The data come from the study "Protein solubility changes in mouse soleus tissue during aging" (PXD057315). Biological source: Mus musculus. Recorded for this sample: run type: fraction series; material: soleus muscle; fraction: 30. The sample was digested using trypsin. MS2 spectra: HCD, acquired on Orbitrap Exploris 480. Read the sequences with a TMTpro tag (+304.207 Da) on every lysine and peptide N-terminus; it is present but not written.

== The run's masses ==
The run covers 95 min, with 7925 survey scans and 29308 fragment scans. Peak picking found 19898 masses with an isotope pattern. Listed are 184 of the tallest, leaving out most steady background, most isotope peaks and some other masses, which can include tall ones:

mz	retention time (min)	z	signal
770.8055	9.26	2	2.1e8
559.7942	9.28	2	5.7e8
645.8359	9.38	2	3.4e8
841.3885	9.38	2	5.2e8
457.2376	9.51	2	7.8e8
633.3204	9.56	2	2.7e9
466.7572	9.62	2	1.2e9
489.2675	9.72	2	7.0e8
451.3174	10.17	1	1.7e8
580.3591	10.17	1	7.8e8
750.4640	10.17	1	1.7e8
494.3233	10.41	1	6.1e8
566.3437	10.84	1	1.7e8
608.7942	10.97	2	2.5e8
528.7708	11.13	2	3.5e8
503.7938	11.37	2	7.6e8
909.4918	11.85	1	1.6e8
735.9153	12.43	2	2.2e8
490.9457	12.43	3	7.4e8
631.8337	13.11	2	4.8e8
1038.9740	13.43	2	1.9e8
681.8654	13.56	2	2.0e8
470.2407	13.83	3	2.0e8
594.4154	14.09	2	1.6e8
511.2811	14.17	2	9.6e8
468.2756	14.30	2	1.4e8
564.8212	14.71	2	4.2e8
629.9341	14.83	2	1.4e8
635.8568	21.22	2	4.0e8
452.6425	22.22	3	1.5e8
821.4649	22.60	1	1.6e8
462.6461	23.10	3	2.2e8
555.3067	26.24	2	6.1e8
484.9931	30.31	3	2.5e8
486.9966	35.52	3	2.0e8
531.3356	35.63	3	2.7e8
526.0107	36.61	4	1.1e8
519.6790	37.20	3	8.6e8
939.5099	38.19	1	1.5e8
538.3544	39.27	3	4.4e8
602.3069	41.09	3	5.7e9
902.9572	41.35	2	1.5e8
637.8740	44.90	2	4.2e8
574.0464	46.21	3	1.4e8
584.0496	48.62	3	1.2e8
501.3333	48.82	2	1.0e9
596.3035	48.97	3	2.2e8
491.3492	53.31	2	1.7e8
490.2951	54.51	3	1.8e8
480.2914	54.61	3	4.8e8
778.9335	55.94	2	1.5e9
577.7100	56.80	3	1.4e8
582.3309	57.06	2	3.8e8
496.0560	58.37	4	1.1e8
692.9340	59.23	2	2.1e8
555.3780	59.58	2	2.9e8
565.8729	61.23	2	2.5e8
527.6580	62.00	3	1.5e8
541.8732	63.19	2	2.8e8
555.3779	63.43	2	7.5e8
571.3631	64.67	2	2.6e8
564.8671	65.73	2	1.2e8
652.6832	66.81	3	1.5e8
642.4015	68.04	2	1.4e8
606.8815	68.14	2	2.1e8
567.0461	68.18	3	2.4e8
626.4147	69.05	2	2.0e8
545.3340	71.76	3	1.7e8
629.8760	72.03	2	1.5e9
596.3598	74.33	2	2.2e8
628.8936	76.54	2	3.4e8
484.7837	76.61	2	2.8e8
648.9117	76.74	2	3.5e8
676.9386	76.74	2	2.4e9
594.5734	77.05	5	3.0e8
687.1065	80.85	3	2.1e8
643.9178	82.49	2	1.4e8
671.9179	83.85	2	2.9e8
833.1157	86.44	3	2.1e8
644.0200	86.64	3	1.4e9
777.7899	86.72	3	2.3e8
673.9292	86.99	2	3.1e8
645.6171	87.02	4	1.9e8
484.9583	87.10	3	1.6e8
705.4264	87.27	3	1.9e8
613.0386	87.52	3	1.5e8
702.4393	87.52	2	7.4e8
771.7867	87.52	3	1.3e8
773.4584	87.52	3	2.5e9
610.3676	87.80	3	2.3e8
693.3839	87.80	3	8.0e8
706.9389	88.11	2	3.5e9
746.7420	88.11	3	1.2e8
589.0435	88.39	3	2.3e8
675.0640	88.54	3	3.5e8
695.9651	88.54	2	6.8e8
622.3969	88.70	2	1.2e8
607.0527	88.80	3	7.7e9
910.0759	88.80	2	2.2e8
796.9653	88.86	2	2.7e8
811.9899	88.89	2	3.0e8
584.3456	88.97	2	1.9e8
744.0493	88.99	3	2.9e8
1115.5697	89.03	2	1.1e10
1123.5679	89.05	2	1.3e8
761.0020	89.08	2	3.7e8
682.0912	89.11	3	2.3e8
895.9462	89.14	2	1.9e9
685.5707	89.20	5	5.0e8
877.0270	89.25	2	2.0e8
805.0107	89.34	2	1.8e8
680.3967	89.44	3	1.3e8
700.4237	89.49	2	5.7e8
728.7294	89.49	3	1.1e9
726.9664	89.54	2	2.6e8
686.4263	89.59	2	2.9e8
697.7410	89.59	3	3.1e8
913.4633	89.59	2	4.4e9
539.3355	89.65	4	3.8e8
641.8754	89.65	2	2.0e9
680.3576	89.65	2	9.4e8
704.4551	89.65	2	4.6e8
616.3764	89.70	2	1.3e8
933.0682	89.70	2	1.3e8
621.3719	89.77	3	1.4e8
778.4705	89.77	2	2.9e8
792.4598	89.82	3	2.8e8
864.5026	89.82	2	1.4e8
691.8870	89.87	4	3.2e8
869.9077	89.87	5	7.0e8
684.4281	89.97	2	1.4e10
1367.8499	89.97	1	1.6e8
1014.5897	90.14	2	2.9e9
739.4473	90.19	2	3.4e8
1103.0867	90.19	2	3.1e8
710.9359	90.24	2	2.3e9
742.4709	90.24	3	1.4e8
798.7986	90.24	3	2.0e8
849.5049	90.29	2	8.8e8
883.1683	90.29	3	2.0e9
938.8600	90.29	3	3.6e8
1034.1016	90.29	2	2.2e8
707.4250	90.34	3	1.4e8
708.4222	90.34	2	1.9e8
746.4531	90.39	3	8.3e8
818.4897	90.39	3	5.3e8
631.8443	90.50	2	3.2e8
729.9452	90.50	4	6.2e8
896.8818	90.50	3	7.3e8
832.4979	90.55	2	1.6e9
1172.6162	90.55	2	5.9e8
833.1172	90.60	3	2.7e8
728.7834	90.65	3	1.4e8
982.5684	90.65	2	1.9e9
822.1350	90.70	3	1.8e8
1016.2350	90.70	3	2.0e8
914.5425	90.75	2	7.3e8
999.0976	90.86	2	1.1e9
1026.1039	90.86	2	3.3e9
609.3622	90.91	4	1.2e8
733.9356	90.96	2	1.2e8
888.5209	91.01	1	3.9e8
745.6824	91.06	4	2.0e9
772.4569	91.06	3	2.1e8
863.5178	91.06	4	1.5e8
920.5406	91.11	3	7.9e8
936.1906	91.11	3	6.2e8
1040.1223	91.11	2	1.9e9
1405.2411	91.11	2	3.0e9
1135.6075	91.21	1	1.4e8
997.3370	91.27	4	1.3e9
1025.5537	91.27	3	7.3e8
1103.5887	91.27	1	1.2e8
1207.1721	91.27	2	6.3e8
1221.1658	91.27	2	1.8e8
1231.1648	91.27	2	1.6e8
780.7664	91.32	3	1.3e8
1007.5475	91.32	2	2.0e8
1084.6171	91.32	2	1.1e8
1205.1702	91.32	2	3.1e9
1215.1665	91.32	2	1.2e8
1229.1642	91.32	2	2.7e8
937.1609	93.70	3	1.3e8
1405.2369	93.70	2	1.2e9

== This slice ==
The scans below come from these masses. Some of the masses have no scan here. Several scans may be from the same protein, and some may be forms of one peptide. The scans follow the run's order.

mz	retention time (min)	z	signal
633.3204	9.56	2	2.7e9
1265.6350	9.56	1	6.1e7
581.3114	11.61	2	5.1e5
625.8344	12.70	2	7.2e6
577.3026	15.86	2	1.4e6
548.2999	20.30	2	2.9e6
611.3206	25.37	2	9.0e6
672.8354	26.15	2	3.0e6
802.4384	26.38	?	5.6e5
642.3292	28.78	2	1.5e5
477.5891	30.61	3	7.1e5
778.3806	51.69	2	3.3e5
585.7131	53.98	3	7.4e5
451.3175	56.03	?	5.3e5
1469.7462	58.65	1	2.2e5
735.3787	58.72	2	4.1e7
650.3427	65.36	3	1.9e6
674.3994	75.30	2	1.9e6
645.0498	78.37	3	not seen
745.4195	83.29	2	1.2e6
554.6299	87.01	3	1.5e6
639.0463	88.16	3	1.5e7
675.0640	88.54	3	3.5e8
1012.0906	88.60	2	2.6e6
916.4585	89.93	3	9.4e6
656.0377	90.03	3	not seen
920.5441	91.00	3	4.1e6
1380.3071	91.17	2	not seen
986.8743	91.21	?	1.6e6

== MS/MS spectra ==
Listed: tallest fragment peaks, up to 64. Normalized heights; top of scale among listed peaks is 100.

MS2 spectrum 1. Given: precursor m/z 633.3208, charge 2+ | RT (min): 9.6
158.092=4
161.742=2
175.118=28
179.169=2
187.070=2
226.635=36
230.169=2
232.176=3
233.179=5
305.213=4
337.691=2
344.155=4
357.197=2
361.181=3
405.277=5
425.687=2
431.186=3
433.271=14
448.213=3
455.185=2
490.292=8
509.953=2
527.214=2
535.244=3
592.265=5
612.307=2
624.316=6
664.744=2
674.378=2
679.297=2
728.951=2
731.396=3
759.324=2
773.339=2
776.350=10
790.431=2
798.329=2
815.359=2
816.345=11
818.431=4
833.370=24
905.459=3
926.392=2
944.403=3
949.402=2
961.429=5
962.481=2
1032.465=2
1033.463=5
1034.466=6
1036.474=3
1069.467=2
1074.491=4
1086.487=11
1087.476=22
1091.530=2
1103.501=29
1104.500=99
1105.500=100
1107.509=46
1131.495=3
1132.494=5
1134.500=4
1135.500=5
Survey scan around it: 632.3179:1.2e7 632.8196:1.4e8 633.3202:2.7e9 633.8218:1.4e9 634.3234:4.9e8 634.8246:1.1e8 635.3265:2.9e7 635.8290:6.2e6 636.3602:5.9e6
Fragment ions:
y1 +R	175.118
y3 +GE	361.181
y4 +S	448.213
y5 +S	535.244
y6 +G	592.265
y7 +S	679.297
y8 +P	776.350
y9 +G	833.370
b1 +Q	433.271
b2 +G	490.292
b4 +PS	674.378
b5 +G	731.396
b6 +S	818.431
b7 +S	905.459
b8 +G	962.481
b9 +E	1091.530
y1-NH3	158.092
y3-NH3	344.155
y4-NH3	431.186
y8-NH3	759.324
y9-H2O	815.359
y9-NH3	816.345
b9-NH3	1074.491
a1	405.277
a6	790.431
precursor-H2O++	624.316
cleaved tag	305.213
Proposed peptide: QGPSGSSGER
Est. probability: 99%
Protein: Collagen alpha-1(I) chain (Col1a1, P11087)

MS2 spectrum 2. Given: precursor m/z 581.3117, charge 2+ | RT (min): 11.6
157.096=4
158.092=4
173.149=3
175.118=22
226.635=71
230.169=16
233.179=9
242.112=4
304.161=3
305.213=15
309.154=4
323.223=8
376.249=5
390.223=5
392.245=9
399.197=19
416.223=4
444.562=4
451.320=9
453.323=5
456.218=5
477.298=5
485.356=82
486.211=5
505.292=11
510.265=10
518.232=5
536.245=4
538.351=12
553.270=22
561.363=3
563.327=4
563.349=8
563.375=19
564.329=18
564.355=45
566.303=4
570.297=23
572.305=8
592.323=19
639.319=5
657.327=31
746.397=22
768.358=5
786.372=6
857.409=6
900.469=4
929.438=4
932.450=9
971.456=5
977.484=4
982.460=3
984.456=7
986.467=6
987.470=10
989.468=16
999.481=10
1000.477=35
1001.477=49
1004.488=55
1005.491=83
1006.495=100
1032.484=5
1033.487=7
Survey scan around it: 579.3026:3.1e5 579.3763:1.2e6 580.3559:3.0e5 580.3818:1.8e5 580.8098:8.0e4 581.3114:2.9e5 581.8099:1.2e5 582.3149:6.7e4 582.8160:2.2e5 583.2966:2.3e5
Fragment ions:
y1 +R	175.118
y4 +PGS	416.223
y6 +PG	570.297
y7 +S	657.327
y8 +E	786.372
b1 +A	376.249
b2 +E	505.292
b3 +S	592.323
b5 +PG	746.397
b7 +PG	900.469
y1-NH3	158.092
y4-NH3	399.197
y5-NH3	456.218
y6-NH3	553.270
y7-H2O	639.319
y8-H2O	768.358
a2	477.298
a3	564.329
precursor-H2O++	572.305
int(SPG)	242.112
int(PGPG)	309.154
cleaved tag	305.213
Proposed peptide: AESPGPGSR
Est. probability: 99%
Protein: E3 ubiquitin-protein ligase MYCBP2 (Mycbp2, Q7TPH6)

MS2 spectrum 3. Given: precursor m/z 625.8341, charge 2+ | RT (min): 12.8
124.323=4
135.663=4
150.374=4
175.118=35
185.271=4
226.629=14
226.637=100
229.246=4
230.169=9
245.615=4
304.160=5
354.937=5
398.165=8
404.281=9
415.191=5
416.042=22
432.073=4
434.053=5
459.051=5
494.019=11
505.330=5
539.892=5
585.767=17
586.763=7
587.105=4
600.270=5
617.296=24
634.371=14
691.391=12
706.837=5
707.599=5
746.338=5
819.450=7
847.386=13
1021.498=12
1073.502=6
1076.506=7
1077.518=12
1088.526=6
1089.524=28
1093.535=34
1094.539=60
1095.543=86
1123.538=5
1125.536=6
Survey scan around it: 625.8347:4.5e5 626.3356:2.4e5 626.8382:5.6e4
Fragment ions:
y1 +R	175.118
y2 +E	304.160
y5 +GQQ	617.296
y6 +E	746.338
y7 +T	847.386
b1 +V	404.281
b2 +T	505.330
b3 +E	634.371
b4 +G	691.391
b5 +Q	819.450
y3-NH3	415.191
y5-NH3	600.270
Proposed peptide: VTEGQQER
Est. probability: 99%
Protein: Transcription intermediary factor 1-beta (Trim28, Q62318)

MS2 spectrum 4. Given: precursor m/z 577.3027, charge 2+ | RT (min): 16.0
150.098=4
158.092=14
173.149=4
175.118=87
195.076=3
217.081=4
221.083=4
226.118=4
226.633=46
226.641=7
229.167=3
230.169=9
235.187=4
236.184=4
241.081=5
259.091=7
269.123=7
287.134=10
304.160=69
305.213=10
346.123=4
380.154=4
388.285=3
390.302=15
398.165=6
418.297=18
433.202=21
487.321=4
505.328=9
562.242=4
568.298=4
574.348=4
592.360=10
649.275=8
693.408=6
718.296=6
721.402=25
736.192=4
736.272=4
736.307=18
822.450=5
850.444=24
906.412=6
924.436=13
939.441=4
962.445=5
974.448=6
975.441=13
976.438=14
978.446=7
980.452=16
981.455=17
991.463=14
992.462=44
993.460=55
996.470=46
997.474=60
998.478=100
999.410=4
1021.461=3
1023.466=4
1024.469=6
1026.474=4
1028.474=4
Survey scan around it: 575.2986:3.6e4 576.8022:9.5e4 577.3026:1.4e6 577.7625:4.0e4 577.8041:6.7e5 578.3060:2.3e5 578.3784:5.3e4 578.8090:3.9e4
Fragment ions:
y1 +R	175.118
y2 +E	304.160
y3 +E	433.202
y4 +E	562.242
y5 +S	649.275
y6 +S	736.307
b1 +I	418.297
b2 +S	505.328
b3 +S	592.360
b4 +E	721.402
b5 +E	850.444
y1-NH3	158.092
y2-NH3	287.134
y6-H2O	718.296
b2-H2O	487.321
b3-H2O	574.348
a1	390.302
a4	693.408
a5	822.450
precursor-H2O++	568.298
int(SEE)	346.123
cleaved tag	305.213
Proposed peptide: ISSEEER
Est. probability: 99%
Protein: MICOS complex subunit Mic19 (Chchd3, Q9CRB9)

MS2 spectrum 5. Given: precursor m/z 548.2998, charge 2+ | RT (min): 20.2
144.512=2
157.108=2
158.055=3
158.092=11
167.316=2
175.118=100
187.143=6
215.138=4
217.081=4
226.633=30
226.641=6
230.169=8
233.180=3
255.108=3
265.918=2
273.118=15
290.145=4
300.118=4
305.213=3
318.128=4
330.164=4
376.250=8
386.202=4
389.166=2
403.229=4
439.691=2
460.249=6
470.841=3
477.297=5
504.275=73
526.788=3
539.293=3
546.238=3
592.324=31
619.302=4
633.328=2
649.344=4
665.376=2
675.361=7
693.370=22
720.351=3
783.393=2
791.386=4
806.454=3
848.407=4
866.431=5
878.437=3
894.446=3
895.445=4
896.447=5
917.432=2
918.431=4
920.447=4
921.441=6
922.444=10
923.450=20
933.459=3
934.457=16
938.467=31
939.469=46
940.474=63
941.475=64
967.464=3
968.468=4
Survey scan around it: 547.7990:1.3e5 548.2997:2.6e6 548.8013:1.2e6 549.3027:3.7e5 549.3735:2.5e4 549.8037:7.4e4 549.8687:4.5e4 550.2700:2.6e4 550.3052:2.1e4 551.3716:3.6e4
Fragment ions:
y1 +R	175.118
y2 +D	290.145
y3 +L	403.229
y4 +T	504.275
y5 +D	619.302
y6 +T	720.351
b1 +A	376.250
b2 +T	477.297
b3 +D	592.324
b4 +T	693.370
b5 +L	806.454
y1-H2O	157.108
y1-NH3	158.092
y2-NH3	273.118
y3-NH3	386.202
b4-H2O	675.361
a4	665.376
precursor-H2O++	539.293
int(TL-CO)	187.143
int(TL)	215.138
int(TD)	217.081
int(TDT-H2O)	300.118
int(TDT)	318.128
int(DTL)	330.164
cleaved tag	305.213
Proposed peptide: ATDTLDR
Est. probability: 99%
Protein: Ribosome-releasing factor 2, mitochondrial (Gfm2, Q8R2Q4)

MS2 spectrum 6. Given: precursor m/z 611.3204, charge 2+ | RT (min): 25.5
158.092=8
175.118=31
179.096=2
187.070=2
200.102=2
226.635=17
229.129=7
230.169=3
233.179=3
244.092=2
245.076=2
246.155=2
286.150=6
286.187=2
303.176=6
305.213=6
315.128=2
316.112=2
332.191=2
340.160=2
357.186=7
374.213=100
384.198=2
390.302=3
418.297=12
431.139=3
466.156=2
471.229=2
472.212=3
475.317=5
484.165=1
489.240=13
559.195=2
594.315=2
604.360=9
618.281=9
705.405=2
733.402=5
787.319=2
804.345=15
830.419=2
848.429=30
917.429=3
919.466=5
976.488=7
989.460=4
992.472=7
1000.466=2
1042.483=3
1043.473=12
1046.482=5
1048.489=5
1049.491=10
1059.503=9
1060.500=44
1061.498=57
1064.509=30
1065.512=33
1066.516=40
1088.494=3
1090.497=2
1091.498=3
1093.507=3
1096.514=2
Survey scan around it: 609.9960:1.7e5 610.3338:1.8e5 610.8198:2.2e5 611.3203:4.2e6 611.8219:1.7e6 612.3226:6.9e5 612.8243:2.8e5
Fragment ions:
y1 +R	175.118
y2 +A	246.155
y3 +G	303.176
y4 +A	374.213
y5 +D	489.240
y6 +E	618.281
y8 +GE	804.345
b1 +L	418.297
b2 +G	475.317
b3 +E	604.360
b4 +E	733.402
b5 +D	848.429
b6 +A	919.466
b7 +G	976.488
y1-NH3	158.092
y2-NH3	229.129
y3-NH3	286.150
y4-NH3	357.186
y4-NH3++	179.096
y5-H2O	471.229
y5-NH3	472.212
y8-NH3	787.319
b5-H2O	830.419
a1	390.302
a4	705.405
int(GE)	187.070
int(AGA)	200.102
int(DAG)	244.092
int(ED)	245.076
int(DAGA)	315.128
int(GEE)	316.112
int(GEED)	431.139
cleaved tag	305.213
Proposed peptide: LGEEDAGAR
Est. probability: 99%
Protein: Myosin-14 (Myh14, Q6URW6)

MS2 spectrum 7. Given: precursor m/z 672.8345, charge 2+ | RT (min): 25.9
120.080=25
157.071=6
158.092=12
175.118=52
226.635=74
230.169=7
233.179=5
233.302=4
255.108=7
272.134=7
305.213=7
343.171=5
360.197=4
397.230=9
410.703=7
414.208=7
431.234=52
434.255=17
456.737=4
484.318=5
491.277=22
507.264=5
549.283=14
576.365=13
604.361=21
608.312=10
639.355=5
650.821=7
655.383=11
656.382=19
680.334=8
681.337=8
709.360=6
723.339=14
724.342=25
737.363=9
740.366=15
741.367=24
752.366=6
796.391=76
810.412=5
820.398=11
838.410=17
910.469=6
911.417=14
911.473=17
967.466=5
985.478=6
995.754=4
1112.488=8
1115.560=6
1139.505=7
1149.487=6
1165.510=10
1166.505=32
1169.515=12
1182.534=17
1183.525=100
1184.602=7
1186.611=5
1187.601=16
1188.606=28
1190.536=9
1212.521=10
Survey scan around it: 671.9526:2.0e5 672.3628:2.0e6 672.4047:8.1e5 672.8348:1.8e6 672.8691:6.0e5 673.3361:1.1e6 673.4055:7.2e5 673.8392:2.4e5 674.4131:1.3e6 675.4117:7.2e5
Fragment ions:
y1 +R	175.118
y3 +AN	360.197
y4 +F	507.264
y5 +T	608.312
y6 +T	709.360
y7 +S	796.391
y8 +D	911.417
b1 +E	434.255
b2 +D	549.283
b4 +ST	737.363
b5 +T	838.410
b6 +F	985.478
y1-NH3	158.092
y2-NH3	272.134
y3-NH3	343.171
b5-H2O	820.398
b6-H2O	967.466
a5	810.412
immonium F	120.080
cleaved tag	305.213
Proposed peptide: EDSTTFANR
Est. probability: 99%
Protein: LIM domain only 7 (Lmo7, A0AAQ4VMW3)
Probably co-isolated: EGIPPDQQR [z=2] - y3 431.234, b2 491.277, b3 604.361, y6 740.366, y8 910.469

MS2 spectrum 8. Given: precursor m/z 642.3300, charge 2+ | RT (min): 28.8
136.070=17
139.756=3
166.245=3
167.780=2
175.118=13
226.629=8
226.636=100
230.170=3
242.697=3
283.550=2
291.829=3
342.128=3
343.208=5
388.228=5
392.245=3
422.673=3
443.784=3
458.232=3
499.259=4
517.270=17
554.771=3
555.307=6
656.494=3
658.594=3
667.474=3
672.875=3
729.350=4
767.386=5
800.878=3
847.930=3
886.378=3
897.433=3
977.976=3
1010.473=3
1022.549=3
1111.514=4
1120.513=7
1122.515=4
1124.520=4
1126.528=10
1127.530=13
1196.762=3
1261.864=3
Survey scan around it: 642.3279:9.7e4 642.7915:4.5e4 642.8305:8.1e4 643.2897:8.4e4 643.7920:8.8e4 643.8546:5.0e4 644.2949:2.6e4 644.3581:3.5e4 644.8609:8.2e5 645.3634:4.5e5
Fragment ions:
y1 +R	175.118
y3 +NV	388.228
y4 +E	517.270
y6 +PD	729.350
b1 +S	392.245
b2 +Y	555.307
b4 +PD	767.386
b6 +EN	1010.473
y4-H2O	499.259
Proposed peptide: SYPDENVR
Est. probability: 99%
Protein: Expressed sequence AI182371 (AI182371, A2AS37)

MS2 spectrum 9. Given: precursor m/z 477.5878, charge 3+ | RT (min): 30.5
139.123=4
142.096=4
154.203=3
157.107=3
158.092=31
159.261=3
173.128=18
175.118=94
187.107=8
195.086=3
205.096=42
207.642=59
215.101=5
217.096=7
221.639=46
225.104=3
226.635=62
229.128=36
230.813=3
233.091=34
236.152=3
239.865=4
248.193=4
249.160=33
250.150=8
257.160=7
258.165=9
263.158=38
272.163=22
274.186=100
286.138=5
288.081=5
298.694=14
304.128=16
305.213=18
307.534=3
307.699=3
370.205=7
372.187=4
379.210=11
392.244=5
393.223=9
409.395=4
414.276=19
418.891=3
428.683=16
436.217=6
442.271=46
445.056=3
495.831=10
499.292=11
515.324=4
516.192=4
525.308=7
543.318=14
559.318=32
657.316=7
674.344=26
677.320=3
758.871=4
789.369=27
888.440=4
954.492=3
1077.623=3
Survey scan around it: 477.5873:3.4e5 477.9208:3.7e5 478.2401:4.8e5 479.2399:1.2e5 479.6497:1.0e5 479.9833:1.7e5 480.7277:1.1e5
Fragment ions:
y1 +R	175.118
y2 +V	274.186
y5 +GLD	559.318
y6 +D	674.344
y7 +D	789.369
y8 +V	888.440
b1 +H	442.271
b1++	221.639
b2 +T	543.318
b2++	272.163
b4++ +VD	379.210
y1-H2O	157.107
y1-NH3	158.092
y2-NH3	257.160
y3-NH3	372.187
y6-NH3	657.316
b2-H2O	525.308
b2-H2O++	263.158
b4-H2O++	370.205
a1	414.276
a2	515.324
int(VD-CO)	187.107
int(VD)	215.101
int(DGL)	286.138
int(DDG)	288.081
cleaved tag	305.213
Proposed peptide: HTVDDGLDVR
Est. probability: 99%
Protein: Cullin-associated NEDD8-dissociated protein 2 (Cand2, Q6ZQ73)

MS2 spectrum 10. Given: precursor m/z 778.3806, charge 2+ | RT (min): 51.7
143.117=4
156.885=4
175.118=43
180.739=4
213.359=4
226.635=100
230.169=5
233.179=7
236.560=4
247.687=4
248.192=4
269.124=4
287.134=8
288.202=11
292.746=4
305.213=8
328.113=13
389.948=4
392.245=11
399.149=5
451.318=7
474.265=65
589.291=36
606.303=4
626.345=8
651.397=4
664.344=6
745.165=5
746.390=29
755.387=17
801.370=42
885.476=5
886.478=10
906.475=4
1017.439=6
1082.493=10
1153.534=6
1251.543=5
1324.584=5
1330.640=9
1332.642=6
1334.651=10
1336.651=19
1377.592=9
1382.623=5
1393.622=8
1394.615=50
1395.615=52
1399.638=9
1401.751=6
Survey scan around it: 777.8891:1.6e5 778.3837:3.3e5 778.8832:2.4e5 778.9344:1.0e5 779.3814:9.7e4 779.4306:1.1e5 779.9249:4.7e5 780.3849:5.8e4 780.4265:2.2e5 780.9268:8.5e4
Fragment ions:
y1 +R	175.118
y4 +AVE	474.265
y5 +D	589.291
y7 +PD	801.370
y9 +SE	1017.439
b1 +S	392.245
b3 +FS	626.345
b4 +E	755.387
b7 +PDD	1082.493
b8 +A	1153.534
y2-NH3	287.134
int(PDD)	328.113
int(PDDA)	399.149
cleaved tag	305.213
Proposed peptide: SFSEPDDAVER
Est. probability: 99%
Protein: LIM domain only 7 (Lmo7, A0AAQ4VMW3)

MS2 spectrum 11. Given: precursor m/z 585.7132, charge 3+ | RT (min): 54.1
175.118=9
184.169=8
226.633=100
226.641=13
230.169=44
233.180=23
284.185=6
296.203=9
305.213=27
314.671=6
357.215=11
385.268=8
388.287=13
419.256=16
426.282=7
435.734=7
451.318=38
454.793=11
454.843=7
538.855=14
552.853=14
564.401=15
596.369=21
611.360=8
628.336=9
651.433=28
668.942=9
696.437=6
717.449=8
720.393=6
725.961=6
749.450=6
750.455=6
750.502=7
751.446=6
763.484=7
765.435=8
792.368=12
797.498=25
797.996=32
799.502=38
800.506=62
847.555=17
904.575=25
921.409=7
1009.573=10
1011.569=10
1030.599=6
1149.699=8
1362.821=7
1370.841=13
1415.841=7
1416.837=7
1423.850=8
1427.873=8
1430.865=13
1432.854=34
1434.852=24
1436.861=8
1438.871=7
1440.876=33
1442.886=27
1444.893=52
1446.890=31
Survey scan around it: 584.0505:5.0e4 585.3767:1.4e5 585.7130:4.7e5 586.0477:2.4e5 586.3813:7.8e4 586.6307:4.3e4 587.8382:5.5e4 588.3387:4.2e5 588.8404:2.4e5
Fragment ions:
y1 +K	451.318
y2 +I	564.401
y3 +S	651.433
y4 +V	750.502
y5 +P	847.555
y6 +G	904.575
y7++ +K	668.942
b1 +N	419.256
b2++ +K	426.282
b3++ +G	454.793
b5++ +PV	552.853
b6++ +S	596.369
cleaved tag	305.213
Proposed peptide: NKGPVSIK
Est. probability: 99%
Protein: Splicing factor 3A subunit 1 (Sf3a1, Q8K4Z5)

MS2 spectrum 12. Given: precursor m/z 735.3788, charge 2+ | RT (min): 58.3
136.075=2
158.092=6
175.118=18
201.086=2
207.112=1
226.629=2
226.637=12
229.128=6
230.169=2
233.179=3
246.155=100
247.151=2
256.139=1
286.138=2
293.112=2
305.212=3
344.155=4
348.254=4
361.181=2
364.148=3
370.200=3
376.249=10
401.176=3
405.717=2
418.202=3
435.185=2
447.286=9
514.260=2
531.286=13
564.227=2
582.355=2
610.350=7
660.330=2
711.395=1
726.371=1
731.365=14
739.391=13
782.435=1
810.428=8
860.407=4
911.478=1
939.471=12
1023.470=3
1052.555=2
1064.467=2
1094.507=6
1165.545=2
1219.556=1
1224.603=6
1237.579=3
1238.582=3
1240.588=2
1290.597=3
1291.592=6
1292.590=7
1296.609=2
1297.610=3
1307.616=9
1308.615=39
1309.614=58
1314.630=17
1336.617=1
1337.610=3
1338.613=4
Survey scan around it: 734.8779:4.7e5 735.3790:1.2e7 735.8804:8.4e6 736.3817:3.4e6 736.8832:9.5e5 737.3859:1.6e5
Fragment ions:
y1 +R	175.118
y2 +A	246.155
y3 +D	361.181
y4 +G	418.202
y5 +L	531.286
y6 +E	660.330
y7 +A	731.365
y8 +E	860.407
y9 +Y	1023.470
y10 +A	1094.507
b1 +A	376.249
b2 +A	447.286
b3 +Y	610.350
b4 +E	739.391
b5 +A	810.428
b6 +E	939.471
b7 +L	1052.555
b9 +GD	1224.603
y1-NH3	158.092
y2-NH3	229.128
y3-NH3	344.155
y4-NH3	401.176
y5-NH3	514.260
a1	348.254
a3	582.355
a4	711.395
a5	782.435
a6	911.478
precursor-H2O++	726.371
int(EA)	201.086
int(LGD)	286.138
int(YE)	293.112
int(AYE)	364.148
int(AYEA)	435.185
immonium Y	136.075
cleaved tag	305.212
Proposed peptide: AAYEAELGDAR
Est. probability: 99%
Protein: Prelamin-A/C (Lmna, P48678)

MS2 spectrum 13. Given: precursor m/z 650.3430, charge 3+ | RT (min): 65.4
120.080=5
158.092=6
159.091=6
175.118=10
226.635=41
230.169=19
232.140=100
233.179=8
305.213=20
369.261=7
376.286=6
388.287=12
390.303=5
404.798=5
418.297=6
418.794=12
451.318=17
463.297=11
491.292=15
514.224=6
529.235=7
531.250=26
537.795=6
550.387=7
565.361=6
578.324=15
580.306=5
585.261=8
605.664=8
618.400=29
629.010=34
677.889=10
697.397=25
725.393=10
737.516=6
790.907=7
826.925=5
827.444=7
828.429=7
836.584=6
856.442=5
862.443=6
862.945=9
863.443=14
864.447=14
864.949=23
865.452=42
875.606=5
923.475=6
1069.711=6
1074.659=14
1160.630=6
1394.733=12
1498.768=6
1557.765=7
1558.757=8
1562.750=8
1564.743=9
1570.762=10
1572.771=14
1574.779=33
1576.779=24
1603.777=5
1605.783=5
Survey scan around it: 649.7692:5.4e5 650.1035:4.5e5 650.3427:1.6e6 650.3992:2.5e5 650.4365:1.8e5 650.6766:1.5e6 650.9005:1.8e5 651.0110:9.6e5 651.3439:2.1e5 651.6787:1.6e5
Fragment ions:
y1 +R	175.118
y2 +G	232.140
y5 +PSD	531.250
b1 +W	491.292
b2 +S	578.324
b3 +F	725.393
y1-NH3	158.092
y5-NH3	514.224
y8-CH4SO	1160.630
y10-CH4SO	1394.733
a1	463.297
a3	697.397
precursor-CH4SO+++	629.010
immonium F	120.080
immonium W	159.091
cleaved tag	305.213
Proposed peptide: WSFM(+15.99)NKPSDGR
Est. probability: 99%
Protein: NADH dehydrogenase [ubiquinone] flavoprotein 1, mitochondrial (Ndufv1, Q91YT0)

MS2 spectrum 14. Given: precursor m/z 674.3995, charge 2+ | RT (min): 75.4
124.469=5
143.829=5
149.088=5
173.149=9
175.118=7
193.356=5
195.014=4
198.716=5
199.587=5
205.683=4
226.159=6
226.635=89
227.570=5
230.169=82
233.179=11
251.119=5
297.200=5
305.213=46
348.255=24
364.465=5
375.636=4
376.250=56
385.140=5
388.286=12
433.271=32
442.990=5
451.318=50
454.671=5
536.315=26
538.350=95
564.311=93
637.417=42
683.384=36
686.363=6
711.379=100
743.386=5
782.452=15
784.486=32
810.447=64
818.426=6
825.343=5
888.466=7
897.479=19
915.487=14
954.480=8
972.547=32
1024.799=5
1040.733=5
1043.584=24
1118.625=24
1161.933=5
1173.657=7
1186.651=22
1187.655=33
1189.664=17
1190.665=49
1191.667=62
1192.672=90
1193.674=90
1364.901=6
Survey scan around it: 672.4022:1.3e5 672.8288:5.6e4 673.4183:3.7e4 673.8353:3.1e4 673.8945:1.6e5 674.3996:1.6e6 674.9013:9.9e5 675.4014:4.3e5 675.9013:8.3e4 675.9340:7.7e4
Fragment ions:
y1 +K	451.318
y2 +S	538.350
y3 +V	637.417
y4 +F	784.486
y6 +GM	972.547
b1 +A	376.250
b2 +G	433.271
b3 +M	564.311
b4 +F	711.379
b5 +V	810.447
b6 +S	897.479
a1	348.255
a3	536.315
a4	683.384
a5	782.452
cleaved tag	305.213
Proposed peptide: AGMFVSK
Est. probability: 99%
Protein: Methionine--tRNA ligase, cytoplasmic (Mars1, Q68FL6)

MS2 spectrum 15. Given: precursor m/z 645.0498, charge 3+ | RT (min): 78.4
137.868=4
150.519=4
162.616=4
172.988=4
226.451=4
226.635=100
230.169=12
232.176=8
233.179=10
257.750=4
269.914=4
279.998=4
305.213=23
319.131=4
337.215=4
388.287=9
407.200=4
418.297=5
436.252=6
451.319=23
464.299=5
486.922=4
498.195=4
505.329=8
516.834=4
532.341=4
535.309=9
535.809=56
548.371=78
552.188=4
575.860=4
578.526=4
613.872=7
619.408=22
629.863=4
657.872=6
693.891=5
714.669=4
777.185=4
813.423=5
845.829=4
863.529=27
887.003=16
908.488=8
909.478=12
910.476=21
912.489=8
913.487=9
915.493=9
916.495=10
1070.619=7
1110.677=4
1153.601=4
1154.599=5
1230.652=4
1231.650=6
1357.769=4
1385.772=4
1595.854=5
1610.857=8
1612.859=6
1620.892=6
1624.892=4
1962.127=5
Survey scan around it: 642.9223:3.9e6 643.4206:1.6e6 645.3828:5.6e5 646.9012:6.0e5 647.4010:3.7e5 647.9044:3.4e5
Fragment ions:
y1 +K	451.319
y2 +P	548.371
y3 +A	619.408
y5 +PF	863.529
b1 +M	436.252
b4 +KSD	1070.619
b4++	535.809
b6++ +PF	657.872
b7 +A	1385.772
a7	1357.769
cleaved tag	305.213
Proposed peptide: MKSDPFAPK
Est. probability: 98%
Protein: Thyroid hormone receptor-associated protein 3 (Thrap3, Q569Z6)

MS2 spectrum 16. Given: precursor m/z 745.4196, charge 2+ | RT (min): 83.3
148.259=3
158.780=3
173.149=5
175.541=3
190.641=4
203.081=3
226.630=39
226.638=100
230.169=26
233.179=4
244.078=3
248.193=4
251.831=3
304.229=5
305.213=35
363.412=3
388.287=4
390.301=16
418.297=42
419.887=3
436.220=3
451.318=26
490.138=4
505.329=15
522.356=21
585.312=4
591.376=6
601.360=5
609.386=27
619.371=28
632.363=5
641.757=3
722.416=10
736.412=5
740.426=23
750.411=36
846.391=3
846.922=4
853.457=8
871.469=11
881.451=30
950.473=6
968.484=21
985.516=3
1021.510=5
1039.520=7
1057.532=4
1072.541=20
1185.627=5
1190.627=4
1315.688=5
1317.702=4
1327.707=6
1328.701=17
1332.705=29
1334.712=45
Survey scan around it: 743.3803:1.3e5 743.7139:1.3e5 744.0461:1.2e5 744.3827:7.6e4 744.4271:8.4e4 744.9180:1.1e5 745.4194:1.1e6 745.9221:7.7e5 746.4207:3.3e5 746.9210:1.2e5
Fragment ions:
y1 +K	451.318
y2 +A	522.356
y3 +S	609.386
y4 +M	740.426
y5 +M	871.469
y6 +N	985.516
y7 +S	1072.541
b1 +L	418.297
b2 +S	505.329
b3 +N	619.371
b4 +M	750.411
b5 +M	881.451
b6 +S	968.484
b7 +A	1039.520
y4-H2O	722.416
y5-H2O	853.457
b3-H2O	601.360
b6-H2O	950.473
b7-H2O	1021.510
a1	390.301
a3	591.376
precursor-H2O++	736.412
cleaved tag	305.213
Proposed peptide: LSNMMSAK
Est. probability: 99%
Protein: Sphingosine-1-phosphate lyase 1 (Sgpl1, Q8R0X7)

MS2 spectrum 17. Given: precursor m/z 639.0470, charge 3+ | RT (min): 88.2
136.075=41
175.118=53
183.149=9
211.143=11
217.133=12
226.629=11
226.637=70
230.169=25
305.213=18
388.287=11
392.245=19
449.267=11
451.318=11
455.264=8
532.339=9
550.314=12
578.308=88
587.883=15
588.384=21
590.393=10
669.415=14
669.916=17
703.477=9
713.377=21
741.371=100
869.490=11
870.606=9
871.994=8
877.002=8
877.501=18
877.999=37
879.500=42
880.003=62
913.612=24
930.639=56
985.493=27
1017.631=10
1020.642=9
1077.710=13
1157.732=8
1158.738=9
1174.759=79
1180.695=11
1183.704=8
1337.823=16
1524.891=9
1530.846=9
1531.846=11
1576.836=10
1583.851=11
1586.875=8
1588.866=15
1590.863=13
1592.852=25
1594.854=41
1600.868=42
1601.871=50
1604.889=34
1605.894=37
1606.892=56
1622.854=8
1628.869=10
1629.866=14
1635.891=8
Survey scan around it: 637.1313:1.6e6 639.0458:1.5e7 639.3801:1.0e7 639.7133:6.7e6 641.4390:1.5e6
Fragment ions:
y1 +R	175.118
y5	930.639
y6 +F	1077.710
y7 +P	1174.759
y7++	587.883
y8 +Y	1337.823
y8++	669.415
b1 +S	392.245
b2 +G	449.267
b3 +E	578.308
b4 +Y	741.371
b6 +PF	985.493
y2-NH3	590.393
y3-NH3	703.477
y5-NH3	913.612
y7-NH3	1157.732
a3	550.314
a4	713.377
int(PFPL)	455.264
immonium Y	136.075
cleaved tag	305.213
y7++ isotope	588.384
y8++ isotope	669.916
y7-NH3 isotope	1158.738
Proposed peptide: SGEYPFPLIKR
Est. probability: 99%
Protein: Medium-chain specific acyl-CoA dehydrogenase, mitochondrial (Acadm, P45952)

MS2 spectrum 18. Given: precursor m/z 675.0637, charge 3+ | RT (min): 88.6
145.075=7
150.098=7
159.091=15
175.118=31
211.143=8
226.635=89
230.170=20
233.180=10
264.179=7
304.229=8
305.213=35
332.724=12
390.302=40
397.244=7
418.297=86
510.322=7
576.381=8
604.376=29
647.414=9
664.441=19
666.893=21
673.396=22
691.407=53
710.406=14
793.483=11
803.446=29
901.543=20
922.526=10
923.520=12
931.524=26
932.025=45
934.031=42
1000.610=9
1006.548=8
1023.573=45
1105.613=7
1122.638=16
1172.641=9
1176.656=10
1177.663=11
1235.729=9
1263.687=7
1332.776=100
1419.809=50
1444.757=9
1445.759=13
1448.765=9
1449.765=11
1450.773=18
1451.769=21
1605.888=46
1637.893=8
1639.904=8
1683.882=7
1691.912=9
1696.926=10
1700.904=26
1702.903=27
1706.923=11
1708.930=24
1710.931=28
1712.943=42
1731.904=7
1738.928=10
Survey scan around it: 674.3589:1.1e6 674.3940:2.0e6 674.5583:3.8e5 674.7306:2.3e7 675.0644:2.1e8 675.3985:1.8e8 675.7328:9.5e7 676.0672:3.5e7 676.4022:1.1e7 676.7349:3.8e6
Fragment ions:
y1 +R	175.118
y3 +GK	664.441
y3++	332.724
y4 +E	793.483
y4++	397.244
y5 +E	922.526
y6 +T	1023.573
y7 +V	1122.638
y8 +L	1235.729
y9 +P	1332.776
y9++	666.893
y10 +S	1419.809
y10++	710.406
y11 +W	1605.888
y11++	803.446
b1 +I	418.297
b2 +W	604.376
b3 +S	691.407
b5 +PL	901.543
b6 +V	1000.610
y3-NH3	647.414
y6-NH3	1006.548
y7-NH3	1105.613
b3-H2O	673.396
a1	390.302
a2	576.381
int(PL)	211.143
immonium W	159.091
cleaved tag	305.213
Proposed peptide: IWSPLVTEEGKR
Est. probability: 99%
Protein: PDZ and LIM domain protein 1 (Pdlim1, O70400)

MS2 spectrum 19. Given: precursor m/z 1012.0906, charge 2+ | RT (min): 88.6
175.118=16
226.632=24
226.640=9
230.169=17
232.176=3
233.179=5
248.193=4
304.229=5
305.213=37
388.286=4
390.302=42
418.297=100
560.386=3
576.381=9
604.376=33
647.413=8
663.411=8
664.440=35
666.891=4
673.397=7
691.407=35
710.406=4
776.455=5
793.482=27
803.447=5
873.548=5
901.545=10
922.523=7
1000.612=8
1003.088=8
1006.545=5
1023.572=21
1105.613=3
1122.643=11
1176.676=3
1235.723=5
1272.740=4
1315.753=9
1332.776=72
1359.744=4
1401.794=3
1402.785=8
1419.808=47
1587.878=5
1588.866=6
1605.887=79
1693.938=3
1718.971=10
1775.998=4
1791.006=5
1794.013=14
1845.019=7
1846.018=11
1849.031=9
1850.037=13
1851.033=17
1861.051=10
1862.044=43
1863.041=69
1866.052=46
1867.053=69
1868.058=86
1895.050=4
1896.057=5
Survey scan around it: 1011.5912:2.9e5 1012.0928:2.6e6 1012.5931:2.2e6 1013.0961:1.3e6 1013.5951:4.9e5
Same neutral mass as scan 18, at another charge and at about the same time. The peaks in common include that scan's y7, y8, y9, y9++, y10, y10++, y11 and y11++.
Fragment ions:
y1 +R	175.118
y3 +GK	664.440
y4 +E	793.482
y5 +E	922.523
y6 +T	1023.572
y7 +V	1122.643
y8 +L	1235.723
y9 +P	1332.776
y9++	666.891
y10 +S	1419.808
y10++	710.406
y11 +W	1605.887
y11++	803.447
b1 +I	418.297
b2 +W	604.376
b3 +S	691.407
b5 +PL	901.545
b6 +V	1000.612
b9 +TEE	1359.744
y3-NH3	647.413
y4-NH3	776.455
y6-NH3	1006.545
y7-NH3	1105.613
y9-NH3	1315.753
y10-H2O	1401.794
y10-NH3	1402.785
y11-H2O	1587.878
y11-NH3	1588.866
b3-H2O	673.397
a1	390.302
a2	576.381
a3	663.411
a5	873.548
precursor-H2O++	1003.088
cleaved tag	305.213
Proposed peptide: IWSPLVTEEGKR
Est. probability: 99%
Protein: PDZ and LIM domain protein 1 (Pdlim1, O70400)

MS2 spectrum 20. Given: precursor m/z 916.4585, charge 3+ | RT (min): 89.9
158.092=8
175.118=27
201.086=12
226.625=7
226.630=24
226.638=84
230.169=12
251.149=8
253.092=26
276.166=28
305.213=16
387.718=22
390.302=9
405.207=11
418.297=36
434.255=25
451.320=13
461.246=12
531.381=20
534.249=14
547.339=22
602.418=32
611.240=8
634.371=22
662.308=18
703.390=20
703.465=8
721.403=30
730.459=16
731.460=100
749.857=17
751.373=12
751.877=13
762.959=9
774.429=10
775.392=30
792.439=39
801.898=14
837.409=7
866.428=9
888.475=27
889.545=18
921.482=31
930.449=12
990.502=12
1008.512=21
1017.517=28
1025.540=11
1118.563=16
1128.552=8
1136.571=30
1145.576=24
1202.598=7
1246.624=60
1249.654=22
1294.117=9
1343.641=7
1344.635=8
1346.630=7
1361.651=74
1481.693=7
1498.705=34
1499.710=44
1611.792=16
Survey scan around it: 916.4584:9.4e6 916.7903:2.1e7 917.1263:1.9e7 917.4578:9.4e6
Fragment ions:
y1 +R	175.118
y2 +T	276.166
y3 +E	405.207
y4 +E	534.249
y5 +Q	662.308
y6 +L	775.392
y7 +L	888.475
y8 +E	1017.517
y9 +Q	1145.576
y10 +T	1246.624
y11 +D	1361.651
y12 +H	1498.705
y12++	749.857
y13 +L	1611.792
b1 +E	434.255
b2 +L	547.339
b3 +S	634.371
b4 +S	721.403
b5 +A	792.439
b6 +E	921.482
b7 +S	1008.512
b8 +Q	1136.571
b9 +L	1249.654
b11++ +HD	751.373
b12++ +T	801.898
b14++ +QE	930.449
y1-NH3	158.092
y9-NH3	1128.552
y11-H2O	1343.641
y11-NH3	1344.635
y12-NH3	1481.693
b4-H2O	703.390
b5-H2O	774.429
b7-H2O	990.502
b8-H2O	1118.563
int(AE)	201.086
int(LH)	251.149
int(HD)	253.092
cleaved tag	305.213
b11++ isotope	751.877
y12 isotope	1499.710
Proposed peptide: ELSSAESQLHDTQELLQEETR
Est. probability: 99%
Protein: Myosin-14 (Myh14, Q6URW6)

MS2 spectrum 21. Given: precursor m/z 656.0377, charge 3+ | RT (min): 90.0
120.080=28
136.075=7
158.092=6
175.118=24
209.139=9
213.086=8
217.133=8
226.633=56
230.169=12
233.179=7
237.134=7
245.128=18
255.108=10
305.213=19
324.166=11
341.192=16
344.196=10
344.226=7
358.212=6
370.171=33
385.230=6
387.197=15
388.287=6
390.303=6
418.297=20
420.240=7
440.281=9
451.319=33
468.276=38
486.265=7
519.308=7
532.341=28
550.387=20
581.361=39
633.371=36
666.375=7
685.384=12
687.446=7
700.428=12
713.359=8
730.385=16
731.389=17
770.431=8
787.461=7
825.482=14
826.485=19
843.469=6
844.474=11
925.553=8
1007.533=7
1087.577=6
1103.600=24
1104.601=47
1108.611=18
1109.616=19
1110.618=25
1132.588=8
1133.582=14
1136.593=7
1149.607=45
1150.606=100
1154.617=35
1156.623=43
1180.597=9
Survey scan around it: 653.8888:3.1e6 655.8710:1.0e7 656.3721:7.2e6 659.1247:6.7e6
Fragment ions:
y1 +K	451.319
y2 +V	550.387
y3 +H	687.446
y3++	344.226
b1 +I	418.297
b2 +N	532.341
b4 +PA	700.428
b5 +S	787.461
b8 +MFD	1180.597
b5-NH3	770.431
a1	390.303
immonium F	120.080
cleaved tag	305.213
Proposed peptide: INPASMFDVHVK
Est. probability: 90%
Protein: Glycogen phosphorylase, brain form (Pygb, Q8CI94)

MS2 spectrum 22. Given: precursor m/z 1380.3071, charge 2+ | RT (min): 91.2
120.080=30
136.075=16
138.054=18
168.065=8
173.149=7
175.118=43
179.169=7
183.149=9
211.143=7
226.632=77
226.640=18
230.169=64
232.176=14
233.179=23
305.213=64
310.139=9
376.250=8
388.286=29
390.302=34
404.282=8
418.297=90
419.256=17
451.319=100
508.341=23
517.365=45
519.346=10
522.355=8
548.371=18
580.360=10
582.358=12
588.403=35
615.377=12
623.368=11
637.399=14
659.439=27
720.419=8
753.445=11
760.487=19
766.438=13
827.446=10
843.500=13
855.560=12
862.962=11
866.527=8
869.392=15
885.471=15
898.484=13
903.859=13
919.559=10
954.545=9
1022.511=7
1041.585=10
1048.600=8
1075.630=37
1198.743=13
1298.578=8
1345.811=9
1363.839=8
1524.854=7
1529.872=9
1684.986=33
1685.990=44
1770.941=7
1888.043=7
Fragment ions:
y1 +K	451.319
y2 +W	637.399
y3 +E	766.438
y4 +K	1198.743
y5 +F	1345.811
y8 +PEL	1684.986
b1 +I	418.297
b2 +V	517.365
b3 +A	588.403
b4 +A	659.439
b5 +T	760.487
b8 +LSD	1075.630
b6-H2O	855.560
a1	390.302
int(PELFK)	919.559
int(PELFKE)	1048.600
immonium F	120.080
cleaved tag	305.213
y8 isotope	1685.990
Proposed peptide: IVAATLSDPELFKEWK
Est. probability: 99%
Protein: Aspartate aminotransferase, cytoplasmic (Got1, P05201)

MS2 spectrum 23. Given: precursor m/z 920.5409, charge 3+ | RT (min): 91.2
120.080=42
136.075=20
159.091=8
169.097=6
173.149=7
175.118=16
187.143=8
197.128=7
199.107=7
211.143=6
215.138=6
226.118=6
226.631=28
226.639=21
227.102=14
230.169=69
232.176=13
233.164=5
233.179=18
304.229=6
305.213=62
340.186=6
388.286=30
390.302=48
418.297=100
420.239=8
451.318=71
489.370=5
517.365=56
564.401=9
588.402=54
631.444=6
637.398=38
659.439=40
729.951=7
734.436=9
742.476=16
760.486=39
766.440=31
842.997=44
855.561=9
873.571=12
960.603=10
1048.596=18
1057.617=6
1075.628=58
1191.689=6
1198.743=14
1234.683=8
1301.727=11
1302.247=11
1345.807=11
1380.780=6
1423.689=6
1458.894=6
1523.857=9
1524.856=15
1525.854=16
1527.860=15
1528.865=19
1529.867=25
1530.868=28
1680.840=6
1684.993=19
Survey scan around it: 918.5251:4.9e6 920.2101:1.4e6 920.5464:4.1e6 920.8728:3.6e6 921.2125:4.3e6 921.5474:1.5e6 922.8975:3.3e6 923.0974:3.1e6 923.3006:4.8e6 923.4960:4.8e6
Same neutral mass as scan 22, at another charge and at about the same time. Shared peaks include that scan's b5, b8, y1, y2, y3, y4, y5 and y8.
Fragment ions:
y1 +K	451.318
y2 +W	637.398
y3 +E	766.440
y4 +K	1198.743
y5 +F	1345.807
y6 +L	1458.894
y6++	729.951
y8 +PE	1684.993
y8++	842.997
b1 +I	418.297
b2 +V	517.365
b3 +A	588.402
b4 +A	659.439
b5 +T	760.486
b6 +L	873.571
b7 +S	960.603
b8 +D	1075.628
b10 +PE	1301.727
b5-H2O	742.476
b6-H2O	855.561
b8-H2O	1057.617
a1	390.302
a2	489.370
a4	631.444
int(TL-CO)	187.143
int(TL-H2O)	197.128
int(PE-CO)	199.107
int(TL)	215.138
int(PE)	227.102
int(PEL)	340.186
int(PELFKE)	1048.596
immonium F	120.080
immonium W	159.091
cleaved tag	305.213
Proposed peptide: IVAATLSDPELFKEWK
Est. probability: 99%
Protein: Aspartate aminotransferase, cytoplasmic (Got1, P05201)

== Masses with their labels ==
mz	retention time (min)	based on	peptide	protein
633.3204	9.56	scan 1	QGPSGSSGER	Col1a1
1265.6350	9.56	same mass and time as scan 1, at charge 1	QGPSGSSGER	Col1a1
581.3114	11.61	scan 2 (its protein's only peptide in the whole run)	AESPGPGSR	Mycbp2 (rests on one peptide)
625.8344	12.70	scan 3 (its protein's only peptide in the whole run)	VTEGQQER	Trim28 (rests on one peptide)
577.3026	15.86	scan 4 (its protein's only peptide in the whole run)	ISSEEER	Chchd3 (rests on one peptide)
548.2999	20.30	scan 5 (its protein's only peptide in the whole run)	ATDTLDR	Gfm2 (rests on one peptide)
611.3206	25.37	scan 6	LGEEDAGAR	Myh14
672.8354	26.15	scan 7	EDSTTFANR	Lmo7
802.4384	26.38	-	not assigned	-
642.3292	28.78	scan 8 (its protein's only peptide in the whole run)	SYPDENVR	Expressed sequence AI182371 (A2AS37) (rests on one peptide)
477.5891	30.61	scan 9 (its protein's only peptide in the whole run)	HTVDDGLDVR	Cand2 (rests on one peptide)
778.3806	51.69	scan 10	SFSEPDDAVER	Lmo7
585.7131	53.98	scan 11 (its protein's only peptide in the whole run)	NKGPVSIK	Sf3a1 (rests on one peptide)
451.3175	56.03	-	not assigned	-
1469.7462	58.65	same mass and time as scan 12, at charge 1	AAYEAELGDAR	Lmna
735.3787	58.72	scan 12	AAYEAELGDAR	Lmna
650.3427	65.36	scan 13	WSFM(+15.99)NKPSDGR	Ndufv1
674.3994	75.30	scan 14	AGMFVSK	Mars1
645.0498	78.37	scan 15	MKSDPFAPK	Thrap3
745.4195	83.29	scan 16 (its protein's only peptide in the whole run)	LSNMMSAK	Sgpl1 (rests on one peptide)
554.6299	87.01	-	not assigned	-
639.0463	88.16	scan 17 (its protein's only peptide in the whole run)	SGEYPFPLIKR	Acadm (rests on one peptide)
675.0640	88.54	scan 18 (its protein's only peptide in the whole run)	IWSPLVTEEGKR	Pdlim1 (rests on one peptide)
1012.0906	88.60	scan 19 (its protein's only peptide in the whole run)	IWSPLVTEEGKR	Pdlim1 (rests on one peptide)
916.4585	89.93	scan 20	ELSSAESQLHDTQELLQEETR	Myh14
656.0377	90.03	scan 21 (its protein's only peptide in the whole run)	INPASMFDVHVK	Pygb (rests on one peptide)
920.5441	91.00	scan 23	IVAATLSDPELFKEWK	Got1
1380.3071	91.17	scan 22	IVAATLSDPELFKEWK	Got1
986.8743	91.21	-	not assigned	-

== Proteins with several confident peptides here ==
- Scans 6 and 20: 2 peptides of Myosin-14 (Myh14, Q6URW6). These scans cover residues 1330-1350 and 1822-1830 of its 2000 residues.
- Scans 7 and 10: 2 peptides of LIM domain only 7 (Lmo7, A0AAQ4VMW3). These scans cover residues 486-496 and 791-799 of its 1713 residues.